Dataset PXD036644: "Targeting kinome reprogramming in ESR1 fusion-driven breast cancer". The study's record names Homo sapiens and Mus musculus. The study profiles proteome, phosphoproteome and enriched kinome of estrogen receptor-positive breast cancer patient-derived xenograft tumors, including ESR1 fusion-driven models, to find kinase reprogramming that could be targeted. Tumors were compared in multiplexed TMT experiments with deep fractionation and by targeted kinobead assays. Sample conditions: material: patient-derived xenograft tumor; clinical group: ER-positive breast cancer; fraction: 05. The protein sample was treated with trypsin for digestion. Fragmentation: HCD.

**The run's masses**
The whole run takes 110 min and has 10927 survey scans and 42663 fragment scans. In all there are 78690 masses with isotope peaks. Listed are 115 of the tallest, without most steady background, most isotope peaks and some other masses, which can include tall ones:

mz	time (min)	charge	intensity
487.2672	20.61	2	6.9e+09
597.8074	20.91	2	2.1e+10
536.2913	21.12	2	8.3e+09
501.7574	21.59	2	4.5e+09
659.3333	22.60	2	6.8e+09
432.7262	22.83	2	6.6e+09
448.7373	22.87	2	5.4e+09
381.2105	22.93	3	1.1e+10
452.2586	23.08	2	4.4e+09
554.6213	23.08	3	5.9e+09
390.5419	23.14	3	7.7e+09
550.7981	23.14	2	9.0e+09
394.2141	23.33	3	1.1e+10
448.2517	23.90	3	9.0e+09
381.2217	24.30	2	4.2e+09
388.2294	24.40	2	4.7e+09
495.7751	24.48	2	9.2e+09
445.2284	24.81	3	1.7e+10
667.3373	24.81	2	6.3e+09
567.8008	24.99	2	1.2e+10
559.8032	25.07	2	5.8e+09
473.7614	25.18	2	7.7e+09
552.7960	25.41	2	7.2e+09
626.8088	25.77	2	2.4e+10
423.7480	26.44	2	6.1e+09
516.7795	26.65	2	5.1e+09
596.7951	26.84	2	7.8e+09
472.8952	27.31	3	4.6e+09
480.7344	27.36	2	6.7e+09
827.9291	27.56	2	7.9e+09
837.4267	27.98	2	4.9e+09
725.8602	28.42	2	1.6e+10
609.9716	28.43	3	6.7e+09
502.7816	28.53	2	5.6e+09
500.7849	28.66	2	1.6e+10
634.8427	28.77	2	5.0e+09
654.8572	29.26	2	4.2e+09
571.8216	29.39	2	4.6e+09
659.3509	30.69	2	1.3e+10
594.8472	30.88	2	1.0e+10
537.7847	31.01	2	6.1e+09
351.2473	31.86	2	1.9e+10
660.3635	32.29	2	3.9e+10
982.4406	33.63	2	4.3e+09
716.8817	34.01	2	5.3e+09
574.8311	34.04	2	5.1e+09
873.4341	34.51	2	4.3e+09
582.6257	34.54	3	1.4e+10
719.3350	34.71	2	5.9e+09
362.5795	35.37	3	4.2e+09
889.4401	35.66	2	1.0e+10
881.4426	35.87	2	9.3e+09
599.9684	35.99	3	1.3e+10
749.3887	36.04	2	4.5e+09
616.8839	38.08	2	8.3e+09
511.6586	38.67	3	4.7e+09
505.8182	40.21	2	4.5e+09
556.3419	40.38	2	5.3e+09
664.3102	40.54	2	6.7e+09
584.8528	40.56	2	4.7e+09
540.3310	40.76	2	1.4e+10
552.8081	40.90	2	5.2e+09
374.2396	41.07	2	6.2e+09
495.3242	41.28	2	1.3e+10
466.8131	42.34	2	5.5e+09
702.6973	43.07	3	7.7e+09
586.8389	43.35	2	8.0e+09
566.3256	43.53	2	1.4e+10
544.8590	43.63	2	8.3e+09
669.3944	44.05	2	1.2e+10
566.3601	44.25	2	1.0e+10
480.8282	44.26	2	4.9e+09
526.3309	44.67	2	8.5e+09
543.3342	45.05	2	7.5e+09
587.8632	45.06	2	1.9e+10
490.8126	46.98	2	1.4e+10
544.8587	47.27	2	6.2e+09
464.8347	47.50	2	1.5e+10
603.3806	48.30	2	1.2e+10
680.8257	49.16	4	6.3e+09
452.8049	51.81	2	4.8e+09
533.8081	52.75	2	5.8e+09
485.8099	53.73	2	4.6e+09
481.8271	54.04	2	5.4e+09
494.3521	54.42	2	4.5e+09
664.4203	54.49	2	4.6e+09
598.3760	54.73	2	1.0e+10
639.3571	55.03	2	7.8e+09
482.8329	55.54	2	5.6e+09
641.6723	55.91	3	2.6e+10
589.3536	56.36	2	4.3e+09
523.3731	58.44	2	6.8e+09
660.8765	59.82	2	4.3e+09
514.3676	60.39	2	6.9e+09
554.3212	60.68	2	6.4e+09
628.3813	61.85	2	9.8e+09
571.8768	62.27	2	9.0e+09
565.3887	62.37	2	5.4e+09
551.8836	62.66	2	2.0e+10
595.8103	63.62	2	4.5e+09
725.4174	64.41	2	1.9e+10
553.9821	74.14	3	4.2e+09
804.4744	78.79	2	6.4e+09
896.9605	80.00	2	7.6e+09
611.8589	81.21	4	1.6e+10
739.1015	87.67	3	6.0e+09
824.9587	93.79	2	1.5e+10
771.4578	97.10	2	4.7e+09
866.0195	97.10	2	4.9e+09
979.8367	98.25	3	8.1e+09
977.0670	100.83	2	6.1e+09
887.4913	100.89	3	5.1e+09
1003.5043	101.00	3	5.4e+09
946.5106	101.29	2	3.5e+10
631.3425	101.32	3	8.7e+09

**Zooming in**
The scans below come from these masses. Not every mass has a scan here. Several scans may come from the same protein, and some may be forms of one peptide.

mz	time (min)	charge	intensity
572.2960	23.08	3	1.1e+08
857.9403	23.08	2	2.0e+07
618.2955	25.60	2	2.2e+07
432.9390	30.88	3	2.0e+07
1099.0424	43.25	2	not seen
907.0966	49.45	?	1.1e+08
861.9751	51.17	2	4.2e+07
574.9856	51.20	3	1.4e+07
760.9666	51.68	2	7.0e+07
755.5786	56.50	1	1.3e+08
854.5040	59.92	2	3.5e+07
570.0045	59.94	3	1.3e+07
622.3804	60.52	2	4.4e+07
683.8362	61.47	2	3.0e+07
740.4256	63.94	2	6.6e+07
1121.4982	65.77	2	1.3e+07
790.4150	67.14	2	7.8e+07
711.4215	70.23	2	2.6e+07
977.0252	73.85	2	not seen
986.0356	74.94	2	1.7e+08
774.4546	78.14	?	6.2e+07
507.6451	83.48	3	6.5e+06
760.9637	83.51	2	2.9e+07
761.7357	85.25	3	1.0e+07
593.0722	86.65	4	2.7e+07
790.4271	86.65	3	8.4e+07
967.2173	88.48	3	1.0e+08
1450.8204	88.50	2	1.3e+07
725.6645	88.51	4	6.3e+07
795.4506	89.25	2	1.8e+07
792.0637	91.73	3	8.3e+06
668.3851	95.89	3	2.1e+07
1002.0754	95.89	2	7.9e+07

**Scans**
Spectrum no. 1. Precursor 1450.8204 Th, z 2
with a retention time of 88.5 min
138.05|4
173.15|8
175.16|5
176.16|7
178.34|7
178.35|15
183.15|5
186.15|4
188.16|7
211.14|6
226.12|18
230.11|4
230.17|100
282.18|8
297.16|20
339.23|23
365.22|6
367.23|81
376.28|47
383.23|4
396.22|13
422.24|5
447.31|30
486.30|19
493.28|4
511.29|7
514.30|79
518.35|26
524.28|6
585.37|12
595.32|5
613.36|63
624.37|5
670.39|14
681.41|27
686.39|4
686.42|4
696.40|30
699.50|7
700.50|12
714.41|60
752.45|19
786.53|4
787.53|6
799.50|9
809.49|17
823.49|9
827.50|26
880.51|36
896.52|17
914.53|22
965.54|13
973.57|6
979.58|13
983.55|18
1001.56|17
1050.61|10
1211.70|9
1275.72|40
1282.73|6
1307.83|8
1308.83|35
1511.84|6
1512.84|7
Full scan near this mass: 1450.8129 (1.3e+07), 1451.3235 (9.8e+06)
Peak assignments:
y1 +K(tmt): 376.28
y2 +A: 447.31
y3 +A: 518.35
y4 +Y: 681.41
y5 +A: 752.45
y6 +A: 823.49
y7 +G: 880.51
y8 +V: 979.58
y9 +A: 1050.61
y11 +PQ: 1275.72
b1 +(tmt)-H: 367.23
b2 +F: 514.30
b3 +V: 613.36
b4 +T: 714.41
b5 +I: 827.50
b6 +S: 914.53
b7 +S: 1001.56
b9 +PL: 1211.70
b10 +A: 1282.73
b12 +TQ: 1511.84
y12-17^2+: 686.39
b4-18: 696.40
b5-18: 809.49
b6-18: 896.52
b7-18: 983.55
a1: 339.23
a2: 486.30
a3: 585.37
a4: 686.42
a5: 799.50
a7: 973.57
internal-PL-28: 183.15
internal-PL: 211.14
internal-PQ: 226.12
internal-TQ: 230.11
internal-PLA: 282.18
internal-PQA: 297.16
internal-PLAT: 383.23
internal-PQAV: 396.22
internal-PLATQ: 511.29
internal-PQAVGA: 524.28
internal-PLATQI: 624.37
whole tag: 230.17
b12 iso1: 1512.84
Interpretation: (tmt)-HFVTISSPLATQIPQAVGAAYAAK(tmt) picked at isotope +1 (fairly high, 95%)

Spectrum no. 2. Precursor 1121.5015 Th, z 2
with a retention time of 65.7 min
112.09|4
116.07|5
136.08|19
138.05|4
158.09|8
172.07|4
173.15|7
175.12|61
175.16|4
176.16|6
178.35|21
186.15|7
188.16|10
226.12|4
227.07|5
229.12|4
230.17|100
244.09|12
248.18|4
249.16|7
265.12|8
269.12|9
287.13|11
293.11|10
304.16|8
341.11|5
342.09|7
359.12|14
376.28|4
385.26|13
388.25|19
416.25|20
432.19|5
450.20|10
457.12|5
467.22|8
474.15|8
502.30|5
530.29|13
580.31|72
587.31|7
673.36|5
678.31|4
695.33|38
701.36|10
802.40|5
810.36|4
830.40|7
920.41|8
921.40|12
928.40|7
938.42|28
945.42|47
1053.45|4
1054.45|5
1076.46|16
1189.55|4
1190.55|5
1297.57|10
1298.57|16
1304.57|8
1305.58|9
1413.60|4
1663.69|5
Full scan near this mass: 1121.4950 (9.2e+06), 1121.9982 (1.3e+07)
Peak assignments:
y1 +R: 175.12
y2 +E: 304.16
y3 +Y: 467.22
y4 +L: 580.31
y5 +D: 695.33
y6 +D: 810.36
y7 +Q: 938.42
y8 +D: 1053.45
y10 +MI: 1297.57
b1 +(tmt)-W: 416.25
b2 +N: 530.29
b3 +G: 587.31
b4 +N: 701.36
b5 +E: 830.40
b6 +D: 945.42
b7 +M: 1076.46
b8 +I: 1189.55
b9 +D: 1304.57
y1-17: 158.09
y2-17: 287.13
y3-17: 450.20
y5-17: 678.31
y7-18: 920.41
y7-17: 921.40
b6-17: 928.40
a1: 388.25
a2: 502.30
a4: 673.36
a5: 802.40
internal-NG: 172.07
internal-ID: 229.12
internal-NE: 244.09
internal-YE-28: 265.12
internal-YE: 293.11
internal-NED-18: 341.11
internal-NED: 359.12
internal-DQDD: 474.15
Imm-R-17: 112.09
Imm-Y: 136.08
whole tag: 230.17
y8 iso1: 1054.45
b8 iso1: 1190.55
y10 iso1: 1298.57
b9 iso1: 1305.58
Interpretation: (tmt)-WNGNEDMIDQDDLYER (high, 99%)

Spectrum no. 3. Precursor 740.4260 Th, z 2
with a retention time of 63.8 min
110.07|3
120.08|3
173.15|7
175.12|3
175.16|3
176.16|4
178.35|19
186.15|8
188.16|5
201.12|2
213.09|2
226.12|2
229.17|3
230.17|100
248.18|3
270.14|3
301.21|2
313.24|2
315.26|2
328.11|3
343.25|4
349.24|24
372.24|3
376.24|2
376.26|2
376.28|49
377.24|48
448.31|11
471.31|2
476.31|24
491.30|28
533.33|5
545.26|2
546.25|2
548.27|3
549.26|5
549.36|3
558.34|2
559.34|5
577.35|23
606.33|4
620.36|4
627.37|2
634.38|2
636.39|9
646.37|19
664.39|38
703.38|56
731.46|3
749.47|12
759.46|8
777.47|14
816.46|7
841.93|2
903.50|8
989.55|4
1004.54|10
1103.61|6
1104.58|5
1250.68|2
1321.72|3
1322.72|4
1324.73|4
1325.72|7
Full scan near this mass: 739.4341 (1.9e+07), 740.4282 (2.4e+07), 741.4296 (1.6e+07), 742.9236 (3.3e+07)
Peak assignments:
y1 +K(tmt): 376.28
y2 +D: 491.30
y3 +D: 606.33
y4 +P: 703.38
y5 +L: 816.46
y6 +S: 903.50
y7 +T: 1004.54
y8 +V: 1103.61
b1 +(tmt)-F: 377.24
b2 +V: 476.31
b3 +T: 577.35
b4 +S: 664.39
b5 +L: 777.47
b7 +PD: 989.55
b8 +D: 1104.58
b3-18: 559.34
b4-18: 646.37
b5-18: 759.46
a1: 349.24
a2: 448.31
a3: 549.36
a4: 636.39
a5: 749.47
internal-VT: 201.12
internal-PD: 213.09
internal-PDD: 328.11
Imm-F: 120.08
whole tag: 230.17
Interpretation: (tmt)-FVTSLPDDK(tmt) (high, 99%)

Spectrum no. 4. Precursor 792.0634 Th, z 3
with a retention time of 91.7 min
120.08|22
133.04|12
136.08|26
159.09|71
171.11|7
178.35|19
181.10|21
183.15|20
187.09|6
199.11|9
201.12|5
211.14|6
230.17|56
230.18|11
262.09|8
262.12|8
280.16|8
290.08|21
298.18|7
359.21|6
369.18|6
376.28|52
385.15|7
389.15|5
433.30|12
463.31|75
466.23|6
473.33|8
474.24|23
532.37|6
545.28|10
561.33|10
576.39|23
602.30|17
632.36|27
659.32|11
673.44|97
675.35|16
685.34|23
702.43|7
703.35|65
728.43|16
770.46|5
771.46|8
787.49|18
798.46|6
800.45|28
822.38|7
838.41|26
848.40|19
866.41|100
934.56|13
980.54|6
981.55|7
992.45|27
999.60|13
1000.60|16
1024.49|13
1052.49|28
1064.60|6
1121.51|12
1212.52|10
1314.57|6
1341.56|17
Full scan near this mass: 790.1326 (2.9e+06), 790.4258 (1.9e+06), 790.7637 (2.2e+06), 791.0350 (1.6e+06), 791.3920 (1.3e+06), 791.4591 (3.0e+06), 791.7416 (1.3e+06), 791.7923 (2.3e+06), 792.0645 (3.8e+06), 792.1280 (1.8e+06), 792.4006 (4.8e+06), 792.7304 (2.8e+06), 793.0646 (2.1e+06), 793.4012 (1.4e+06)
Peak assignments:
y1 +K(tmt): 376.28
y2 +S: 463.31
y3 +I: 576.39
y4 +P: 673.44
y5 +N: 787.49
y6 +F: 934.56
b1 +(tmt)-E: 359.21
b2 +D: 474.24
b3 +A: 545.28
b4 +G: 602.30
b5 +T: 703.35
b6 +Y: 866.41
b7 +W: 1052.49
b8 +C(cam): 1212.52
b9 +E: 1341.56
y5-17: 770.46
b5-18: 685.34
b6-18: 848.40
a5: 675.35
a6: 838.41
a7: 1024.49
internal-PI-28: 183.15
internal-IS: 201.12
internal-PI: 211.14
internal-C(cam)E-28: 262.09
internal-FN: 262.12
internal-PIS-18: 280.16
internal-C(cam)E: 290.08
internal-PIS: 298.18
internal-C(cam)EV: 389.15
Imm-F: 120.08
Imm-C(cam): 133.04
Imm-Y: 136.08
Imm-W: 159.09
whole tag: 230.17
Interpretation: (tmt)-EDAGTYWC(cam)EVFNPISK(tmt) (high, 99%)

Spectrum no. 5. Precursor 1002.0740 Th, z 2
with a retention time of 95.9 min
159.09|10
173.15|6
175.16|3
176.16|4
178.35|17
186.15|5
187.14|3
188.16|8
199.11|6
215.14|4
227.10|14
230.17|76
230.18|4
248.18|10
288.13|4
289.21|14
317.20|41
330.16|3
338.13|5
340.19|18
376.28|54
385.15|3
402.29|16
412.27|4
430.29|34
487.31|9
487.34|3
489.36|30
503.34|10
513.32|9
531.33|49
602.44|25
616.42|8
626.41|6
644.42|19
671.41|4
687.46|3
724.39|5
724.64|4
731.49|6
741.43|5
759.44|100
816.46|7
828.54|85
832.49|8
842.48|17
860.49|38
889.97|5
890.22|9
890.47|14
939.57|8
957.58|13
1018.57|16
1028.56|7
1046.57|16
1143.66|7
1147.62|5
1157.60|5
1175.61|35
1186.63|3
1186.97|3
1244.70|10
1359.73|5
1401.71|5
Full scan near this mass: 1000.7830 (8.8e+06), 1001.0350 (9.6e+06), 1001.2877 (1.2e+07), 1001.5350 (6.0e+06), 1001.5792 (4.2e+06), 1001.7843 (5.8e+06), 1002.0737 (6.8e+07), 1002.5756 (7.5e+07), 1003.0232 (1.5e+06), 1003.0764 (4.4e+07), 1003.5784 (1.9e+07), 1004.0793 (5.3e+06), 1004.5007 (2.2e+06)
Peak assignments:
y1 +K(tmt): 376.28
y2 +L: 489.36
y3 +L: 602.44
y4 +E: 731.49
y5 +P: 828.54
y6 +E: 957.58
y7 +W: 1143.66
y8 +T: 1244.70
y9 +D: 1359.73
b1 +(tmt)-S: 317.20
b2 +L: 430.29
b3 +T: 531.33
b4 +L: 644.42
b5 +D: 759.44
b6 +T: 860.49
b7 +W: 1046.57
b8 +E: 1175.61
b10 +PE: 1401.71
y6-18: 939.57
b2-18: 412.27
b3-18: 513.32
b4-18: 626.41
b5-18: 741.43
b6-18: 842.48
b7-18: 1028.56
b8-18: 1157.60
a1: 289.21
a2: 402.29
a3: 503.34
a4: 616.42
a6: 832.49
a7: 1018.57
a8: 1147.62
internal-LT-28: 187.14
internal-EP-28: 199.11
internal-LT: 215.14
internal-EP: 227.10
internal-TW: 288.13
internal-TLD: 330.16
internal-PEL: 340.19
Imm-W: 159.09
whole tag: 230.17
Interpretation: (tmt)-SLTLDTWEPELLK(tmt) (high, 99%)

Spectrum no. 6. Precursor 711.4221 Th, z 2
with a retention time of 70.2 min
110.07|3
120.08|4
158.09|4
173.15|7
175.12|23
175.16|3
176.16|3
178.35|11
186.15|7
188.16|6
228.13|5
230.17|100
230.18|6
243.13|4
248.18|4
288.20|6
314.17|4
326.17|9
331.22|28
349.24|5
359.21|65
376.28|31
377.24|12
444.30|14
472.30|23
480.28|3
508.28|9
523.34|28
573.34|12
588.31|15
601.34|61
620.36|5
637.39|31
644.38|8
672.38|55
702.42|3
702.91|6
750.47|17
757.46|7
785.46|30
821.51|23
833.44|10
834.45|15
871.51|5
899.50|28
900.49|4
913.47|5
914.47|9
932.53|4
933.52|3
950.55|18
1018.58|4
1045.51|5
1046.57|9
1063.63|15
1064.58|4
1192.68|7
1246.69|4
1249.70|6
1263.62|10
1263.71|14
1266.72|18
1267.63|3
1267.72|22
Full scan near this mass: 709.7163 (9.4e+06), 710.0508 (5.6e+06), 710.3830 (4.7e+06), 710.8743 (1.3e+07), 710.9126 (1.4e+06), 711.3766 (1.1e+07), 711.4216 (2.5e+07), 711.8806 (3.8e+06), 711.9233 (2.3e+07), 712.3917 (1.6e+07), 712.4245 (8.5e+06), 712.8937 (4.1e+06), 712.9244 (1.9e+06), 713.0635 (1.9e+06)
Peak assignments:
y1 +K(tmt): 376.28
y2 +F: 523.34
y3 +N: 637.39
y4 +L: 750.47
y5 +A: 821.51
y6 +E: 950.55
y7 +I: 1063.63
b1 +(tmt)-E: 359.21
b2 +I: 472.30
b3 +E: 601.34
b4 +A: 672.38
b5 +L: 785.46
b6 +N: 899.50
b7 +F: 1046.57
y3-17: 620.36
y6-18: 932.53
y6-17: 933.52
a1: 331.22
a2: 444.30
a3: 573.34
a4: 644.38
a5: 757.46
a6: 871.51
a7: 1018.58
parent-18^2+: 702.42
parent-17^2+: 702.91
internal-LN: 228.13
internal-IE: 243.13
internal-IEA: 314.17
Imm-F: 120.08
whole tag: 230.17
Interpretation: (tmt)-EIEALNFK(tmt) (high, 99%)

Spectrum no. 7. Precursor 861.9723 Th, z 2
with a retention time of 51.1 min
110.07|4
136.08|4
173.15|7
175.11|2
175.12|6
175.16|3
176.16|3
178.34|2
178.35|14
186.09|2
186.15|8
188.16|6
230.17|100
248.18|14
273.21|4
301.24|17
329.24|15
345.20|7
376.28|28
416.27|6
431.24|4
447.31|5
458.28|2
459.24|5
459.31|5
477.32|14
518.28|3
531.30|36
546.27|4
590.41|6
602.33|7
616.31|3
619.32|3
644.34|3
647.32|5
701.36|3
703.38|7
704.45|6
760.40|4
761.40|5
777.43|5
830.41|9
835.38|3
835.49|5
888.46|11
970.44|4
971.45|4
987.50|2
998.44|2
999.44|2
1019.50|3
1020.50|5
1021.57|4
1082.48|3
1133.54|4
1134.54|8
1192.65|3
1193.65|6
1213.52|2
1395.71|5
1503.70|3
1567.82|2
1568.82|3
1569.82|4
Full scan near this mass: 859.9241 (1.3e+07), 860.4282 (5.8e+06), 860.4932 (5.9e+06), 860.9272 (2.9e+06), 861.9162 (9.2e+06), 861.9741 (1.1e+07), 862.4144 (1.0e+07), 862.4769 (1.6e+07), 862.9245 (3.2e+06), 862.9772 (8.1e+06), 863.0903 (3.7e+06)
Peak assignments:
y1 +K(tmt): 376.28
y2 +T: 477.32
y3 +L: 590.41
y4 +N: 704.45
y5 +M: 835.49
y9: 1192.65
b1 +(tmt)-V: 329.24
b2 +S: 416.27
b3 +D: 531.30
b4 +A: 602.33
b5 +T: 703.38
b6 +G: 760.40
b7 +Q: 888.46
b8 +M: 1019.50
b9 +N: 1133.54
y2-18: 459.31
a1: 301.24
whole tag: 230.17
Interpretation: (tmt)-VSDATGQMNLTK(tmt) (high, 99%)

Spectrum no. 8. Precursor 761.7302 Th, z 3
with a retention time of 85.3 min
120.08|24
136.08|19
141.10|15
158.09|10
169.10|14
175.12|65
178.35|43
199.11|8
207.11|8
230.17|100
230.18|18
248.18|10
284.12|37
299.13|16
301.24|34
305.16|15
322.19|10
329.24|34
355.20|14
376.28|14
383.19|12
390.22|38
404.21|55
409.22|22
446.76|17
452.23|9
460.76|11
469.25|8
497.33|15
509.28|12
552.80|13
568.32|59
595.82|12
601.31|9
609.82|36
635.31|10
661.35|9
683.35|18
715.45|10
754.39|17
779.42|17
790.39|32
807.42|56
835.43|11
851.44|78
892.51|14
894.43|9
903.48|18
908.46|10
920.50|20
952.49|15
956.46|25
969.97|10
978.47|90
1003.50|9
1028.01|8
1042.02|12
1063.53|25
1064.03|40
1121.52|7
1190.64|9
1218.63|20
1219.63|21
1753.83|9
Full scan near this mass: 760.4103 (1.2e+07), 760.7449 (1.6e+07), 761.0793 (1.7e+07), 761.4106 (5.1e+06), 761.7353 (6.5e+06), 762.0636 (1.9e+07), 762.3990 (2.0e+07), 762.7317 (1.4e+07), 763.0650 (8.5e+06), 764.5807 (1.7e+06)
Peak assignments:
y1 +R: 175.12
y2 +F: 322.19
y3 +F: 469.25
y4 +V: 568.32
y5 +D: 683.35
y6 +A: 754.39
y7 +P: 851.44
y8 +T: 952.49
b4: 807.42
b4^2+: 404.21
b5 +I: 920.50
b5^2+: 460.76
b6^2+ +P: 509.28
b7^2+ +S: 552.80
b8 +N: 1218.63
b8^2+: 609.82
y1-17: 158.09
y2-17: 305.16
y3-17: 452.23
b3-17: 661.35
b4-17: 790.39
b5-17: 903.48
a4: 779.42
a5: 892.51
a8: 1190.64
internal-PA-28: 141.10
internal-PA: 169.10
internal-TP: 199.11
internal-PAD: 284.12
internal-PSN: 299.13
internal-PADV: 383.19
Imm-F: 120.08
Imm-Y: 136.08
whole tag: 230.17
b8 iso1: 1219.63
Interpretation: (tmt)-REYEIPSNLTPADVFFR (fairly high, 90%)

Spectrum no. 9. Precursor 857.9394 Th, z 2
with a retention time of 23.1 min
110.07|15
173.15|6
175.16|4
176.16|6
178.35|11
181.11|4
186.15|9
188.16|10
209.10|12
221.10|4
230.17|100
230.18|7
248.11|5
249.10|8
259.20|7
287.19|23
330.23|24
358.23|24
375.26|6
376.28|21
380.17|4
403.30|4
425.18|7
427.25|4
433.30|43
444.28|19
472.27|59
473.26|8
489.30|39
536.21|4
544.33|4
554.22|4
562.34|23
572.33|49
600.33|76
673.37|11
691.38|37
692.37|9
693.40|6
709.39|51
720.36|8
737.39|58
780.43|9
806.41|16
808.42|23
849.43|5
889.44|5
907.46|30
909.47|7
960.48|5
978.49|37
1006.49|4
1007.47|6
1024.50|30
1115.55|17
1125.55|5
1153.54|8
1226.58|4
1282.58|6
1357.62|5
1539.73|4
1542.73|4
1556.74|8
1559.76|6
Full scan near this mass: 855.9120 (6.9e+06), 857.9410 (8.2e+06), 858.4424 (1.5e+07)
Peak assignments:
y1 +K(tmt): 376.28
y2 +G: 433.30
y3 +E: 562.34
y4 +E: 691.38
y5 +D: 806.41
y6 +T: 907.46
y7 +A: 978.49
y8 +H: 1115.55
b1 +(tmt)-G: 287.19
b2 +A: 358.23
b3 +N: 472.27
b4 +Q: 600.33
b5 +H: 737.39
b6 +A: 808.42
b7 +T: 909.47
b8 +D: 1024.50
b9 +E: 1153.54
b10 +E: 1282.58
y3-18: 544.33
y4-18: 673.37
y6-18: 889.44
y7-18: 960.48
y9-17: 1226.58
b5-17: 720.36
b8-18: 1006.49
b8-17: 1007.47
a1: 259.20
a2: 330.23
a3: 444.28
a4: 572.33
a5: 709.39
a6: 780.43
a9: 1125.55
parent-17^2+: 849.43
internal-HA-28: 181.11
internal-HA: 209.10
internal-NQH: 380.17
internal-HATD: 425.18
Imm-H: 110.07
whole tag: 230.17
Interpretation: (tmt)-GANQHATDEEGK(tmt) (high, 99%)

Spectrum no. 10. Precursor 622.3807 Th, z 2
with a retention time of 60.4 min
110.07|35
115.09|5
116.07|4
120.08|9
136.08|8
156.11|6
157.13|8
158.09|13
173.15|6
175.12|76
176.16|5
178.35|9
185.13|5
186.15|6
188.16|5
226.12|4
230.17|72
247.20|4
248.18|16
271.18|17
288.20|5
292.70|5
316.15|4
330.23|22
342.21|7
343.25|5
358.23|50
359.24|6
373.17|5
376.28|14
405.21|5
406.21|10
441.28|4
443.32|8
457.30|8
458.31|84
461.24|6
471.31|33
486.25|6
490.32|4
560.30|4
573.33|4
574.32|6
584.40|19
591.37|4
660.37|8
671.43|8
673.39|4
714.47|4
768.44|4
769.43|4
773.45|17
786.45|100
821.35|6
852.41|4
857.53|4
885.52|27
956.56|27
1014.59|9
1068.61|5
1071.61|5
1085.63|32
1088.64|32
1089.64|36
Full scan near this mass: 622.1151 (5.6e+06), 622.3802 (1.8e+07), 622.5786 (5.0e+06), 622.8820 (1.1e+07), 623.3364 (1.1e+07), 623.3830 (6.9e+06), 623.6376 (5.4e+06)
Peak assignments:
y1 +R: 175.12
y2 +I: 288.20
y3 +A: 359.24
y4 +V: 458.31
y5 +D: 573.33
y6 +S: 660.37
y7 +L: 773.45
b1 +(tmt)-Q: 358.23
b2 +I: 471.31
b3 +L: 584.40
b4 +S: 671.43
b5 +D: 786.45
b6 +V: 885.52
b7 +A: 956.56
y1-17: 158.09
y2-17: 271.18
y3-17: 342.21
y4-17: 441.28
b5-18: 768.44
b5-17: 769.43
a1: 330.23
a2: 443.32
a6: 857.53
internal-AI-28: 157.13
internal-AI: 185.13
internal-LSD: 316.15
internal-SDVA: 373.17
whole tag: 230.17
Interpretation: (tmt)-QILSDVAIR (high, 99%)

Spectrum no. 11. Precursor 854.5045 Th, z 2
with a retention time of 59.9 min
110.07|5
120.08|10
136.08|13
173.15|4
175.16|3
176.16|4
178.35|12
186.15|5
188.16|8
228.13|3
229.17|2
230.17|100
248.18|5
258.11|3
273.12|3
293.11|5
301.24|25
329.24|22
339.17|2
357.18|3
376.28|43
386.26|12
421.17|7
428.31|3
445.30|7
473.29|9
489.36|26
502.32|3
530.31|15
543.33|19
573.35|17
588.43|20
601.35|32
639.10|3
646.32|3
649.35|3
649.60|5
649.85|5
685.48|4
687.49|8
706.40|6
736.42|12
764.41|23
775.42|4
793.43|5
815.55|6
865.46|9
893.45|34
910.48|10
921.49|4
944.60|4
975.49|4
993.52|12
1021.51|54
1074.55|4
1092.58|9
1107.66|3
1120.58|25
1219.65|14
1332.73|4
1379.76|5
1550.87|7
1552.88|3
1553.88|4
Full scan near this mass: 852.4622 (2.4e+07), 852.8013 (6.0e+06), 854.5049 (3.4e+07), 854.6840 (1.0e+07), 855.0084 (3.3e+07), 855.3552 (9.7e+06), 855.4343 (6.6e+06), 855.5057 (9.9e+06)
Peak assignments:
y1 +K(tmt): 376.28
y2 +I: 489.36
y3 +V: 588.43
y4 +V: 687.49
y5 +Q: 815.55
y6 +E: 944.60
y7 +Y: 1107.66
y11: 1379.76
b1 +(tmt)-V: 329.24
b2 +G: 386.26
b3 +S: 473.29
b4 +G: 530.31
b5 +A: 601.35
b6 +Y: 764.41
b7 +E: 893.45
b8 +Q: 1021.51
b9 +V: 1120.58
b10 +V: 1219.65
b11 +I: 1332.73
a1: 301.24
a3: 445.30
a4: 502.32
a5: 573.35
a6: 736.42
a7: 865.46
a8: 993.52
a9: 1092.58
internal-QV: 228.13
internal-EQ: 258.11
internal-GSGA: 273.12
internal-YE: 293.11
internal-EQV-18: 339.17
internal-EQV: 357.18
internal-YEQ: 421.17
Imm-Y: 136.08
whole tag: 230.17
Interpretation: (tmt)-VGSGAYEQVVIK(tmt) (high, 99%)

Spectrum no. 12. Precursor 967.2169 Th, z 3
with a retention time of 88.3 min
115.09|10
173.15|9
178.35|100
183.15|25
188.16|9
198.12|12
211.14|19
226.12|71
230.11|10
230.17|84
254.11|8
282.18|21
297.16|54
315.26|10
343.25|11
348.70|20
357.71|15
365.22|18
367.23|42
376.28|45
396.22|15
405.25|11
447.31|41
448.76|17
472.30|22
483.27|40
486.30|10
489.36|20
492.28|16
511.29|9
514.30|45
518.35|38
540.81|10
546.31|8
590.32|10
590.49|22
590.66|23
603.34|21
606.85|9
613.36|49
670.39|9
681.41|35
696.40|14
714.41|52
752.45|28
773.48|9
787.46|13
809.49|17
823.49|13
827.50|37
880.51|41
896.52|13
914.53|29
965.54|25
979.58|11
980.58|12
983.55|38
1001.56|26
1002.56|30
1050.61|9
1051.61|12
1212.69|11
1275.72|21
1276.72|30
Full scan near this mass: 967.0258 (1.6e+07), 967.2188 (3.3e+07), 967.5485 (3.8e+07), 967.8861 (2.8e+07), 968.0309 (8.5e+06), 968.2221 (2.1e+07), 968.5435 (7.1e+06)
Peak assignments:
y1 +K(tmt): 376.28
y2 +A: 447.31
y3 +A: 518.35
y4 +Y: 681.41
y5 +A: 752.45
y6 +A: 823.49
y7 +G: 880.51
y8 +V: 979.58
y9 +A: 1050.61
y11 +PQ: 1275.72
b1 +(tmt)-H: 367.23
b2 +F: 514.30
b3 +V: 613.36
b4 +T: 714.41
b4^2+: 357.71
b5 +I: 827.50
b6 +S: 914.53
b7 +S: 1001.56
b4-18: 696.40
b4-18^2+: 348.70
b5-18: 809.49
b5-18^2+: 405.25
b6-18: 896.52
b6-18^2+: 448.76
b7-18: 983.55
b7-18^2+: 492.28
b8-18^2+: 540.81
a2: 486.30
internal-PL-28: 183.15
internal-PQ-28: 198.12
internal-PL: 211.14
internal-PQ: 226.12
internal-TQ: 230.11
internal-PLA: 282.18
internal-PQA: 297.16
internal-PQAV: 396.22
internal-PLATQ: 511.29
whole tag: 230.17
y8 iso1: 980.58
b7 iso1: 1002.56
y9 iso1: 1051.61
y11 iso1: 1276.72
Interpretation: (tmt)-HFVTISSPLATQIPQAVGAAYAAK(tmt) (high, 99%)

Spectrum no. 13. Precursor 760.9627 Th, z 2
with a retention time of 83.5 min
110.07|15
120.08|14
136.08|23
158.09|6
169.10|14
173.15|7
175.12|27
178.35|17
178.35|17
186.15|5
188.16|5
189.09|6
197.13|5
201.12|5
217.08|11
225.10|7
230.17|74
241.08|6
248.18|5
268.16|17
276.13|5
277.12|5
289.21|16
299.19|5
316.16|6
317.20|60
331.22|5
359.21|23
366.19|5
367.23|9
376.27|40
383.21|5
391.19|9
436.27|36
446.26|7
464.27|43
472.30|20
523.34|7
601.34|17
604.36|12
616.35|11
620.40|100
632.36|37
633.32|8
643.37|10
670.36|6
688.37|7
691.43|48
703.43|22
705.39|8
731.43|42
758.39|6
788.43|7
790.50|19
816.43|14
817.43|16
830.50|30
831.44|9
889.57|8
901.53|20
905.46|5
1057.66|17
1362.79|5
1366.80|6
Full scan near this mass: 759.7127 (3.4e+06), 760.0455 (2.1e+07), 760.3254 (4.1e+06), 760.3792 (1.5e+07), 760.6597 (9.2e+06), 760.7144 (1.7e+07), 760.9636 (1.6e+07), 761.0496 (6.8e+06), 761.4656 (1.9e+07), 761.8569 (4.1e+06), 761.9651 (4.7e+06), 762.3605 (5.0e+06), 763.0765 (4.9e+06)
Peak assignments:
y1 +K(tmt): 376.27
y2 +F: 523.34
y3 +P: 620.40
y4 +A: 691.43
y5 +V: 790.50
y6 +V: 889.57
y8 +PA: 1057.66
b1 +(tmt)-S: 317.20
b2 +F: 464.27
b4 +PA: 632.36
b5 +V: 731.43
b6 +V: 830.50
b7 +A: 901.53
y7-17^2+: 472.30
b2-18: 446.26
a1: 289.21
a2: 436.27
a4: 604.36
a5: 703.43
internal-PA: 169.10
internal-PAV: 268.16
internal-FPA: 316.16
internal-PAVV: 367.23
Imm-F: 120.08
whole tag: 230.17
Interpretation: (tmt)-SFPAVVAPFK(tmt) (high, 99%)

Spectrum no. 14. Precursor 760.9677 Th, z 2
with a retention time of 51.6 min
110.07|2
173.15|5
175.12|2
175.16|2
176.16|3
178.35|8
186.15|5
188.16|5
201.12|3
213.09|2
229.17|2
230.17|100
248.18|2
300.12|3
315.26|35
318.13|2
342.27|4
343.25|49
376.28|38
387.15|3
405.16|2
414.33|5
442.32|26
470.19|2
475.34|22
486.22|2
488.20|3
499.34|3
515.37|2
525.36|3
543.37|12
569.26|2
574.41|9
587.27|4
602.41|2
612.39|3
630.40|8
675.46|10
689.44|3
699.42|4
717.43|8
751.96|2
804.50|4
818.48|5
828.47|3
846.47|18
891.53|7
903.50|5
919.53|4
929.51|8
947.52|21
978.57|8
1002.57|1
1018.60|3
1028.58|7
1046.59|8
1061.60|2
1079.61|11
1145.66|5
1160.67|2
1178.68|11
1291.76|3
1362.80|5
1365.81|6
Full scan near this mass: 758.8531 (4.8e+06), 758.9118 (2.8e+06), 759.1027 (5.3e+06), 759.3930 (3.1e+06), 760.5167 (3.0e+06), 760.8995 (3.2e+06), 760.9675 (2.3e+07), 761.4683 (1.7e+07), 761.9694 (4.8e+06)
Peak assignments:
y1 +K(tmt): 376.28
y2 +V: 475.34
y3 +V: 574.41
y4 +T: 675.46
y5 +E: 804.50
y6 +S: 891.53
y7 +S: 978.57
y8 +T: 1079.61
y9 +V: 1178.68
b1 +(tmt)-I: 343.25
b2 +V: 442.32
b3 +T: 543.37
b4 +S: 630.40
b5 +S: 717.43
b6 +E: 846.47
b7 +T: 947.52
b8 +V: 1046.59
b9 +V: 1145.66
y8-18: 1061.60
y9-18: 1160.67
b3-18: 525.36
b4-18: 612.39
b5-18: 699.42
b6-18: 828.47
b7-18: 929.51
b8-18: 1028.58
a1: 315.26
a2: 414.33
a3: 515.37
a4: 602.41
a5: 689.44
a6: 818.48
a7: 919.53
a8: 1018.60
parent-18^2+: 751.96
internal-VT: 201.12
internal-SET-18: 300.12
internal-SET: 318.13
internal-TSSE: 405.16
whole tag: 230.17
Interpretation: (tmt)-IVTSSETVVK(tmt) (high, 99%)

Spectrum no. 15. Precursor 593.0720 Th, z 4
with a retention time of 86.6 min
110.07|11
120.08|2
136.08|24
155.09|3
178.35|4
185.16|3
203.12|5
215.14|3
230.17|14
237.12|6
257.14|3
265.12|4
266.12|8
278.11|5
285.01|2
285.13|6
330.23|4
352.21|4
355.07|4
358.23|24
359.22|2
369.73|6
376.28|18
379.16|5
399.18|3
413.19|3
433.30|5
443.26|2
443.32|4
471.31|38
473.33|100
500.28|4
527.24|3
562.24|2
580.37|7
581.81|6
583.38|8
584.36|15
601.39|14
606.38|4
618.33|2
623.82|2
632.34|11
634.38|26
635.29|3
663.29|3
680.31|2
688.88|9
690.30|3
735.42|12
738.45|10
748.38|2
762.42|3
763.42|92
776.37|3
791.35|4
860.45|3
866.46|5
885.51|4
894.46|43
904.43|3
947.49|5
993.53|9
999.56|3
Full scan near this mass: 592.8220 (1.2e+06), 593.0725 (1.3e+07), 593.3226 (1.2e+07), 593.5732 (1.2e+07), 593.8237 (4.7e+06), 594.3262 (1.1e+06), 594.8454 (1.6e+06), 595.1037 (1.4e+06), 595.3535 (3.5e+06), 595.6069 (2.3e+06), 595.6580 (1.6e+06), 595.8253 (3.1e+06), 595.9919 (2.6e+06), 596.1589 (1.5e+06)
Peak assignments:
y1 +K(tmt): 376.28
y2 +P: 473.33
y3 +Q: 601.39
y4 +H: 738.45
y4^2+: 369.73
y5 +F: 885.51
y5^2+: 443.26
y6 +N: 999.56
y6^2+: 500.28
y7^2+ +Y: 581.81
y8^2+ +T: 632.34
y9^2+ +L: 688.88
b1 +(tmt)-Q: 358.23
b2 +L: 471.31
b3 +Y: 634.38
b4 +E: 763.42
b5 +M: 894.46
b6 +V: 993.53
y3-18: 583.38
y3-17: 584.36
y8-17^2+: 623.82
a1: 330.23
a2: 443.32
a3: 606.38
a4: 735.42
a5: 866.46
internal-LT: 215.14
internal-TY-28: 237.12
internal-FH-28: 257.14
internal-TY: 265.12
internal-HQ: 266.12
internal-YN: 278.11
internal-FH: 285.13
internal-TYN: 379.16
internal-NFH: 399.18
internal-FHQ: 413.19
internal-NFHQ: 527.24
internal-YNFH: 562.24
Imm-H: 110.07
Imm-F: 120.08
Imm-Y: 136.08
whole tag: 230.17
Interpretation: (tmt)-QLYEMVLTYNFHQPK(tmt) (high, 99%)

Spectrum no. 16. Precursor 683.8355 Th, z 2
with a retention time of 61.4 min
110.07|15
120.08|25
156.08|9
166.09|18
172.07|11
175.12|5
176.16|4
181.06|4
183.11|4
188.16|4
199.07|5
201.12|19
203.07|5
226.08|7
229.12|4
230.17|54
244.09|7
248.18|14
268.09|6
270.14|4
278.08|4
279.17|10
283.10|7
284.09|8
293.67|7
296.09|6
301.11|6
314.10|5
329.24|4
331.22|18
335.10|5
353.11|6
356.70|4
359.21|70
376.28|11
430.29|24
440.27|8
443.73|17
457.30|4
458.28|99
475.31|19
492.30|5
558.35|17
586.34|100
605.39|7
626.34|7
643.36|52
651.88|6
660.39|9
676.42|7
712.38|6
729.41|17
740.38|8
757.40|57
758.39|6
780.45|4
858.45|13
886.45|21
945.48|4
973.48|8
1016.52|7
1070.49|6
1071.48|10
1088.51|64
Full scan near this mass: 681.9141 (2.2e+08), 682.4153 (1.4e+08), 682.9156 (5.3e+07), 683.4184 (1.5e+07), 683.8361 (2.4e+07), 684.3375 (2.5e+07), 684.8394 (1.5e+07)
Peak assignments:
y1 +F: 166.09
y2 +L: 279.17
b1 +(tmt)-E: 359.21
b2 +V: 458.28
b3 +Q: 586.34
b4 +G: 643.36
b5 +N: 757.40
b6 +E: 886.45
b7 +S: 973.48
b8 +D: 1088.51
b2-18: 440.27
b4-17: 626.34
b5-17: 740.38
b8-18: 1070.49
b8-17: 1071.48
a1: 331.22
a2: 430.29
a3: 558.35
a5: 729.41
a6: 858.45
a7: 945.48
internal-GN: 172.07
internal-DL-28: 201.12
internal-SD: 203.07
internal-NE-18: 226.08
internal-DL: 229.12
internal-NE: 244.09
internal-GNE-18: 283.10
internal-GNE: 301.11
Imm-F: 120.08
whole tag: 230.17
Interpretation: (tmt)-EVQGNESDLF (high, 99%)

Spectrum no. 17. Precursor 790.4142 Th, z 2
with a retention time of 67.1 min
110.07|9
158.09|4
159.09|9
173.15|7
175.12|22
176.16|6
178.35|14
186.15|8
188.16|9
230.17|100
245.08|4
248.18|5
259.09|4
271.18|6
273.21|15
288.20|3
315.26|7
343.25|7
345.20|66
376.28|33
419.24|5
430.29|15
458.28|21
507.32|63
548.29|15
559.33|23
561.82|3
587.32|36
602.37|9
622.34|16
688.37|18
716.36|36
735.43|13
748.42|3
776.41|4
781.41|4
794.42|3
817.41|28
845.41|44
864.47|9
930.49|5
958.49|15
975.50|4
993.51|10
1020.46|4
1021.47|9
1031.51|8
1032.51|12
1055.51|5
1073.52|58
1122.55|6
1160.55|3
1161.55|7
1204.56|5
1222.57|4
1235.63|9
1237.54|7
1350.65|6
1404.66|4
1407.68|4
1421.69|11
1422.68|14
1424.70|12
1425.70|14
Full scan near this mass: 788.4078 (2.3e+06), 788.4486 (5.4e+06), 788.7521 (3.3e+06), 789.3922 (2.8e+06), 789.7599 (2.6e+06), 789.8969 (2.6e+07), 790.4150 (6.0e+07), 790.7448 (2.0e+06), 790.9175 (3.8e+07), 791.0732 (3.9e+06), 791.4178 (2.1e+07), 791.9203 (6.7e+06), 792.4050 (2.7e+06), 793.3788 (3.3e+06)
Peak assignments:
y1 +K(tmt): 376.28
y2 +M: 507.32
y3 +D: 622.34
y4 +L: 735.43
y5 +E: 864.47
y6 +E: 993.51
y7 +E: 1122.55
y8 +L: 1235.63
b1 +(tmt)-D: 345.20
b2 +L: 458.28
b3 +E: 587.32
b4 +E: 716.36
b5 +E: 845.41
b6 +L: 958.49
b7 +D: 1073.52
b8 +M: 1204.56
y6-18: 975.50
b7-18: 1055.51
a2: 430.29
a3: 559.33
a4: 688.37
a5: 817.41
a6: 930.49
parent-18^2+: 781.41
internal-EE: 259.09
whole tag: 230.17
Interpretation: (tmt)-DLEEELDMK(tmt) (high, 99%)

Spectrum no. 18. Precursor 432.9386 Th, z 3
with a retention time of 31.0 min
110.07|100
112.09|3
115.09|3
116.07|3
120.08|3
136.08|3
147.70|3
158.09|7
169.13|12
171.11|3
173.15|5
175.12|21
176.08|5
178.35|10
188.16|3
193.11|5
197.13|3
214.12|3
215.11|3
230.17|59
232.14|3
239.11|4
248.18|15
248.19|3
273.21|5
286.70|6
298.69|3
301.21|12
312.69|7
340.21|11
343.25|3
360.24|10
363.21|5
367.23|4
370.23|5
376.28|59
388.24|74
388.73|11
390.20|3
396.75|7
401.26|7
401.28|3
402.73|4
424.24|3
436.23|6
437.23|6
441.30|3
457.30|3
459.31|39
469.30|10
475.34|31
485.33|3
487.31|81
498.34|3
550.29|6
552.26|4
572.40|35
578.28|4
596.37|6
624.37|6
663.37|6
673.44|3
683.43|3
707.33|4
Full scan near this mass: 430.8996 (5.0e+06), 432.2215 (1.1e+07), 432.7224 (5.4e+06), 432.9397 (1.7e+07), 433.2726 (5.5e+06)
Peak assignments:
y1 +K(tmt): 376.28
y2 +V: 475.34
y3 +P: 572.40
y3^2+: 286.70
y4 +T: 673.44
b1 +(tmt)-A: 301.21
b2 +S: 388.24
b3 +V: 487.31
b4 +H: 624.37
b4^2+: 312.69
b5^2+ +T: 363.21
y5-18^2+: 396.75
b2-18: 370.23
b3-18: 469.30
b6-18^2+: 402.73
a1: 273.21
a2: 360.24
a3: 459.31
internal-PV-28: 169.13
internal-PV: 197.13
internal-HT: 239.11
Imm-H: 110.07
whole tag: 230.17
Interpretation: (tmt)-ASVHTPVK(tmt) (high, 99%)

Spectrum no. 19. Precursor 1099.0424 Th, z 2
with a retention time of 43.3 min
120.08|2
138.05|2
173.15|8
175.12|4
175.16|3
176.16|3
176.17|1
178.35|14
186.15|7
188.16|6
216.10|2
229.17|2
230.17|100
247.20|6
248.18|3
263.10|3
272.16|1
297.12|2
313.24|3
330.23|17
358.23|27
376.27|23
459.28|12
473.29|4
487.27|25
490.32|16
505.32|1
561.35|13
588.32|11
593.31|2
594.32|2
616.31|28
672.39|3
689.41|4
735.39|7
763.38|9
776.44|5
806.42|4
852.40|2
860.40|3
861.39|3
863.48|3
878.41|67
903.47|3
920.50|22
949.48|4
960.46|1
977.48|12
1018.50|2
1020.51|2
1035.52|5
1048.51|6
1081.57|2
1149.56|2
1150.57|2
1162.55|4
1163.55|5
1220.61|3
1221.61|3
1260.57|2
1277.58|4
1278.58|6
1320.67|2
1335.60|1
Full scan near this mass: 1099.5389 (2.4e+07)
Peak assignments:
y1 +K(tmt): 376.27
y2 +N: 490.32
y3 +A: 561.35
y4 +Q: 689.41
y5 +S: 776.44
y6 +S: 863.48
y7 +G: 920.50
y8 +N(deam): 1035.52
y9 +N: 1149.56
y10 +A: 1220.61
b1 +(tmt)-Q: 358.23
b2 +E: 487.27
b3 +E: 616.31
b4 +F: 763.38
b5 +D: 878.41
b6 +V: 977.48
b7 +A: 1048.51
b8 +N: 1162.55
b9 +N(deam): 1277.58
y2-17: 473.29
y4-17: 672.39
y7-17: 903.47
y8-17: 1018.50
b5-18: 860.40
b5-17: 861.39
b6-17: 960.46
b9-17: 1260.57
a1: 330.23
a2: 459.28
a3: 588.32
a4: 735.39
a6: 949.48
a7: 1020.51
internal-SQ: 216.10
internal-FD: 263.10
Imm-F: 120.08
whole tag: 230.17
y9 iso1: 1150.57
b8 iso1: 1163.55
y10 iso1: 1221.61
b9 iso1: 1278.58
Interpretation: (tmt)-QEEFDVANN(deam)GSSQANK(tmt) (high, 99%)

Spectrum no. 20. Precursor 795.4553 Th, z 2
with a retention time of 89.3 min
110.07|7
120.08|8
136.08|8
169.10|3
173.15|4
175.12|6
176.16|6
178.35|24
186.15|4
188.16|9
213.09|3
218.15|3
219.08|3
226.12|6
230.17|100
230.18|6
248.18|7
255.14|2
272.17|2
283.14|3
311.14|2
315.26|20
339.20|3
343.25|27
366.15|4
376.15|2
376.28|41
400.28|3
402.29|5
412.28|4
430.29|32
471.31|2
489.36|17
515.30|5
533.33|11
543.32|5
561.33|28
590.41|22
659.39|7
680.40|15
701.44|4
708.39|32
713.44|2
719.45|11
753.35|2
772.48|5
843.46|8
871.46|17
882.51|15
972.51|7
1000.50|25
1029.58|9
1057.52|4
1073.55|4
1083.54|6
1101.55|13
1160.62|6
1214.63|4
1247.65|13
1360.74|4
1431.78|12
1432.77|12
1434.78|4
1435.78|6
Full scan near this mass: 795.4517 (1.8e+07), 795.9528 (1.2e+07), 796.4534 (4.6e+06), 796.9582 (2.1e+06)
Peak assignments:
y1 +K(tmt): 376.28
y2 +L: 489.36
y3 +T: 590.41
y4 +E: 719.45
y5 +Y: 882.51
y6 +F: 1029.58
y7 +M: 1160.62
y8 +S: 1247.65
b1 +(tmt)-L: 343.25
b2 +S: 430.29
b3 +M: 561.33
b4 +F: 708.39
b5 +Y: 871.46
b6 +E: 1000.50
b7 +T: 1101.55
b8 +L: 1214.63
y4-18: 701.44
b2-18: 412.28
b3-18: 543.32
b7-18: 1083.54
a1: 315.26
a2: 402.29
a3: 533.33
a4: 680.40
a5: 843.46
a6: 972.51
a7: 1073.55
internal-SM: 219.08
internal-FY-28: 283.14
internal-FY: 311.14
internal-SMF: 366.15
Imm-F: 120.08
Imm-Y: 136.08
whole tag: 230.17
Interpretation: (tmt)-LSMFYETLK(tmt) (high, 99%)

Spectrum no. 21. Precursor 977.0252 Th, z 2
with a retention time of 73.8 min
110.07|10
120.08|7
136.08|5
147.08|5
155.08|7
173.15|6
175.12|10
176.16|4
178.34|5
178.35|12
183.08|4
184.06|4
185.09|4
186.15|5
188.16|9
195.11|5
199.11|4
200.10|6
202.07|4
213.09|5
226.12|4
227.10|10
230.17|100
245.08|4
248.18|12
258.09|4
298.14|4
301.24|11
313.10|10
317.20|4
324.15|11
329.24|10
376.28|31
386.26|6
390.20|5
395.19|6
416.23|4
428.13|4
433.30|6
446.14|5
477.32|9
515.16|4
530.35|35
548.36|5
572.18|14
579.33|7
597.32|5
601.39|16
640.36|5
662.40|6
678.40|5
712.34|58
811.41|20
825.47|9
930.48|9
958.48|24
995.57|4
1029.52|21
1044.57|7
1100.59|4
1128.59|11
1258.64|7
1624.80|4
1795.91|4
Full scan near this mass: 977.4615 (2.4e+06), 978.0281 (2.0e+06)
Peak assignments:
y1 +K(tmt): 376.28
y2 +T: 477.32
y3 +A: 548.36
y4 +N: 662.40
y5 +Y: 825.47
y7 +AV: 995.57
b1 +(tmt)-V: 329.24
b4 +D(-h2o)GN: 597.32
b5 +D: 712.34
b6 +V: 811.41
b7 +F: 958.48
b8 +A: 1029.52
b9 +V: 1128.59
y3-18: 530.35
a1: 301.24
a7: 930.48
a9: 1100.59
Imm-F: 120.08
Imm-Y: 136.08
whole tag: 230.17
Interpretation: (tmt)-VD(-h2o)GNDVFAVYNATK(tmt) (fairly high, 85%); else none of these (very low, 15%)

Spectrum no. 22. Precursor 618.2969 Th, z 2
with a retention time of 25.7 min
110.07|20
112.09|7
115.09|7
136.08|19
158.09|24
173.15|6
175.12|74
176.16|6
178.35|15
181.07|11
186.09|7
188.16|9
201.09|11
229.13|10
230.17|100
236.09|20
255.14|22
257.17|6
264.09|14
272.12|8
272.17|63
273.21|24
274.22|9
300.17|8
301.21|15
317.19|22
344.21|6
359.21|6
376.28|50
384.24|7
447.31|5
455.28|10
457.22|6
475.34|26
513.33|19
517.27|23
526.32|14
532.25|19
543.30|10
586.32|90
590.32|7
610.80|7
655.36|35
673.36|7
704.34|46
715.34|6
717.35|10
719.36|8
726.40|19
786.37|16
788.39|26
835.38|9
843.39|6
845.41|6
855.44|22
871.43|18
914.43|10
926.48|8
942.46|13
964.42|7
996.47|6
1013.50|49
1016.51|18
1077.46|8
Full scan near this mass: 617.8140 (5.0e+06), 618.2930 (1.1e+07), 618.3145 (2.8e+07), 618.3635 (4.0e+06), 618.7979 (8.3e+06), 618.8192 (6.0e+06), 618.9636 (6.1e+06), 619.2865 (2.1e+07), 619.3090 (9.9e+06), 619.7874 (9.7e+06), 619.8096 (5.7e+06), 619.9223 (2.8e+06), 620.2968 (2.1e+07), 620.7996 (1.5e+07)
Peak assignments:
y1 +R: 175.12
y2 +P: 272.17
y4 +ME: 532.25
b1 +(tmt)-N: 344.21
b5: 704.34
b6 +M: 835.38
b7 +E: 964.42
y1-17: 158.09
y2-17: 255.14
Imm-R-17: 112.09
whole tag: 230.17
Interpretation: (tmt)-NSGTDMEPR (high, 99%)

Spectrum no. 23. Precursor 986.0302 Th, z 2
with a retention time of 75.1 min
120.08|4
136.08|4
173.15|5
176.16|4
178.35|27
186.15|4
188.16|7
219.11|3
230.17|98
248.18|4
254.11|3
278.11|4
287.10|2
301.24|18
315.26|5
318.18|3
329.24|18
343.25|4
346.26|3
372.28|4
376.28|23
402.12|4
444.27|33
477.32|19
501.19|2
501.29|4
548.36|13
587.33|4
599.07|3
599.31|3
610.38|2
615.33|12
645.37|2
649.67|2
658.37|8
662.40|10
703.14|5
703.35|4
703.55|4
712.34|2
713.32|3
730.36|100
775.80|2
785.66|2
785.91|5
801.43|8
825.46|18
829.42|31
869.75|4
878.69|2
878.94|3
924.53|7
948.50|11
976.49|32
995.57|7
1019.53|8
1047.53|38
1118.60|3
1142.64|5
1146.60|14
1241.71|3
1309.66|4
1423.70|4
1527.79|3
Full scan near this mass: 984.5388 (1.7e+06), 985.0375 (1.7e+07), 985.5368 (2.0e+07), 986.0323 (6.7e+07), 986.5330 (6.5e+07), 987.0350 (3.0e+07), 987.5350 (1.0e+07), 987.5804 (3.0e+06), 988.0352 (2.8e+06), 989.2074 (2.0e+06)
Against scan 21, the neutral mass is about 18.01 Da heavier. Recurring here: scan 21's b1, y1, y2, y3, y4, y5 and y7. Moved by the same mass: that scan's b4 to 615.33, b5 to 730.36, b6 to 829.42, b7 to 976.49, b8 to 1047.53.
Peak assignments:
y1 +K(tmt): 376.28
y2 +T: 477.32
y3 +A: 548.36
y4 +N: 662.40
y5 +Y: 825.46
y6 +V: 924.53
y7 +A: 995.57
y8 +F: 1142.64
y9 +V: 1241.71
y12 +GND: 1527.79
b1 +(tmt)-V: 329.24
b2 +D: 444.27
b3 +G: 501.29
b4 +N: 615.33
b5 +D: 730.36
b6 +V: 829.42
b7 +F: 976.49
b8 +A: 1047.53
b9 +V: 1146.60
b10 +Y: 1309.66
b11 +N: 1423.70
y4-17: 645.37
b5-18: 712.34
b5-17: 713.32
a1: 301.24
a4: 587.33
a6: 801.43
a7: 948.50
a8: 1019.53
a9: 1118.60
internal-FA: 219.11
internal-YN: 278.11
internal-DGN: 287.10
internal-VFA: 318.18
internal-DGND: 402.12
Imm-F: 120.08
Imm-Y: 136.08
whole tag: 230.17
Interpretation: (tmt)-VDGNDVFAVYNATK(tmt) (high, 99%)

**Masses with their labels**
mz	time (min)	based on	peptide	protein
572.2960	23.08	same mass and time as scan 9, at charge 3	(tmt)-GANQHATDEEGK(tmt)	Acap2
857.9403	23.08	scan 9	(tmt)-GANQHATDEEGK(tmt)	Acap2
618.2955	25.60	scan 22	(tmt)-NSGTDMEPR	PATJ
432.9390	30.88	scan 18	(tmt)-ASVHTPVK(tmt)	Acap2
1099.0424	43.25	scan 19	(tmt)-QEEFDVANN(deam)GSSQANK(tmt)	TPP2
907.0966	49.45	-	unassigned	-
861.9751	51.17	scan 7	(tmt)-VSDATGQMNLTK(tmt)	CAPG
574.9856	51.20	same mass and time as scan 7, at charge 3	(tmt)-VSDATGQMNLTK(tmt)	CAPG
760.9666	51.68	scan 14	(tmt)-IVTSSETVVK(tmt)	MYO5C
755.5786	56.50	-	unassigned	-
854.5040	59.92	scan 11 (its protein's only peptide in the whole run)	(tmt)-VGSGAYEQVVIK(tmt)	EEIG2 (rests on one peptide)
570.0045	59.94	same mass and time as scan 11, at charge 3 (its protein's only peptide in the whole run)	(tmt)-VGSGAYEQVVIK(tmt)	EEIG2 (rests on one peptide)
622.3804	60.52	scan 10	(tmt)-QILSDVAIR	MYO5C
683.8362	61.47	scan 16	(tmt)-EVQGNESDLF	CAPG
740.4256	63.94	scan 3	(tmt)-FVTSLPDDK(tmt)	TPP2
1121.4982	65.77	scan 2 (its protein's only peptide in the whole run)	(tmt)-WNGNEDMIDQDDLYER	Pcyox1 (rests on one peptide)
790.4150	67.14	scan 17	(tmt)-DLEEELDMK(tmt)	MYO5C
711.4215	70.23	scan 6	(tmt)-EIEALNFK(tmt)	MYO5C
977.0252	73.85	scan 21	(tmt)-VD(-h2o)GNDVFAVYNATK(tmt)	Bckdha
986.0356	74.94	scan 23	(tmt)-VDGNDVFAVYNATK(tmt)	Bckdha
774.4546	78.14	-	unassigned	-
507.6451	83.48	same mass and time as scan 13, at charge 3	(tmt)-SFPAVVAPFK(tmt)	GARS1
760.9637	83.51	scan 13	(tmt)-SFPAVVAPFK(tmt)	GARS1
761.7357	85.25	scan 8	(tmt)-REYEIPSNLTPADVFFR	NUP133
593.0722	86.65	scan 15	(tmt)-QLYEMVLTYNFHQPK(tmt)	TPP2
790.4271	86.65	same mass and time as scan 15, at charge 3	(tmt)-QLYEMVLTYNFHQPK(tmt)	TPP2
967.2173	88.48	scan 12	(tmt)-HFVTISSPLATQIPQAVGAAYAAK(tmt)	Bckdha
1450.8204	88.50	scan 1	(tmt)-HFVTISSPLATQIPQAVGAAYAAK(tmt) picked at isotope +1	Bckdha
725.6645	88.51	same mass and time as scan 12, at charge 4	(tmt)-HFVTISSPLATQIPQAVGAAYAAK(tmt)	Bckdha
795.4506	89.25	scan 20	(tmt)-LSMFYETLK(tmt)	PATJ
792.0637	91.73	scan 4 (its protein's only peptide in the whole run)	(tmt)-EDAGTYWC(cam)EVFNPISK(tmt)	CEACAM1 (rests on one peptide)
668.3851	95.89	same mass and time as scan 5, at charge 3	(tmt)-SLTLDTWEPELLK(tmt)	Acap2
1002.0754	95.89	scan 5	(tmt)-SLTLDTWEPELLK(tmt)	Acap2

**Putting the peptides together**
- Scans 1, 12, 21 and 23: 2 peptides of 2-oxoisovalerate dehydrogenase subunit alpha, mitochondrial (Bckdha, P50136, Mus musculus). These scans cover residues 198-221 and 295-308 of its 442 residues.
- Scans 3, 15 and 19: 3 peptides of Tripeptidyl-peptidase 2 (TPP2, P29144). These scans cover residues 153-168, 818-832 and 950-958 of its 1249 residues.
- Scans 5, 9 and 18: 3 peptides of Arf-GAP with coiled-coil, ANK repeat and PH domain-containing protein 2 (Acap2, Q6ZQK5, Mus musculus). These scans cover residues 453-465, 544-551 and 689-700 of its 770 residues.
- Scans 6, 10, 14 and 17: 4 peptides of Unconventional myosin-Vc (MYO5C, Q9NQX4). These scans cover residues 378-387, 1165-1172, 1319-1327 and 1487-1495 of its 1742 residues.
- Scans 7 and 16: 2 peptides of Macrophage-capping protein (CAPG, P40121). These scans cover residues 97-106 and 254-265 of its 348 residues.
- Scans 20 and 22: 2 peptides of InaD-like protein (PATJ, Q8NI35). These scans cover residues 35-43 and 1667-1675 of its 1801 residues.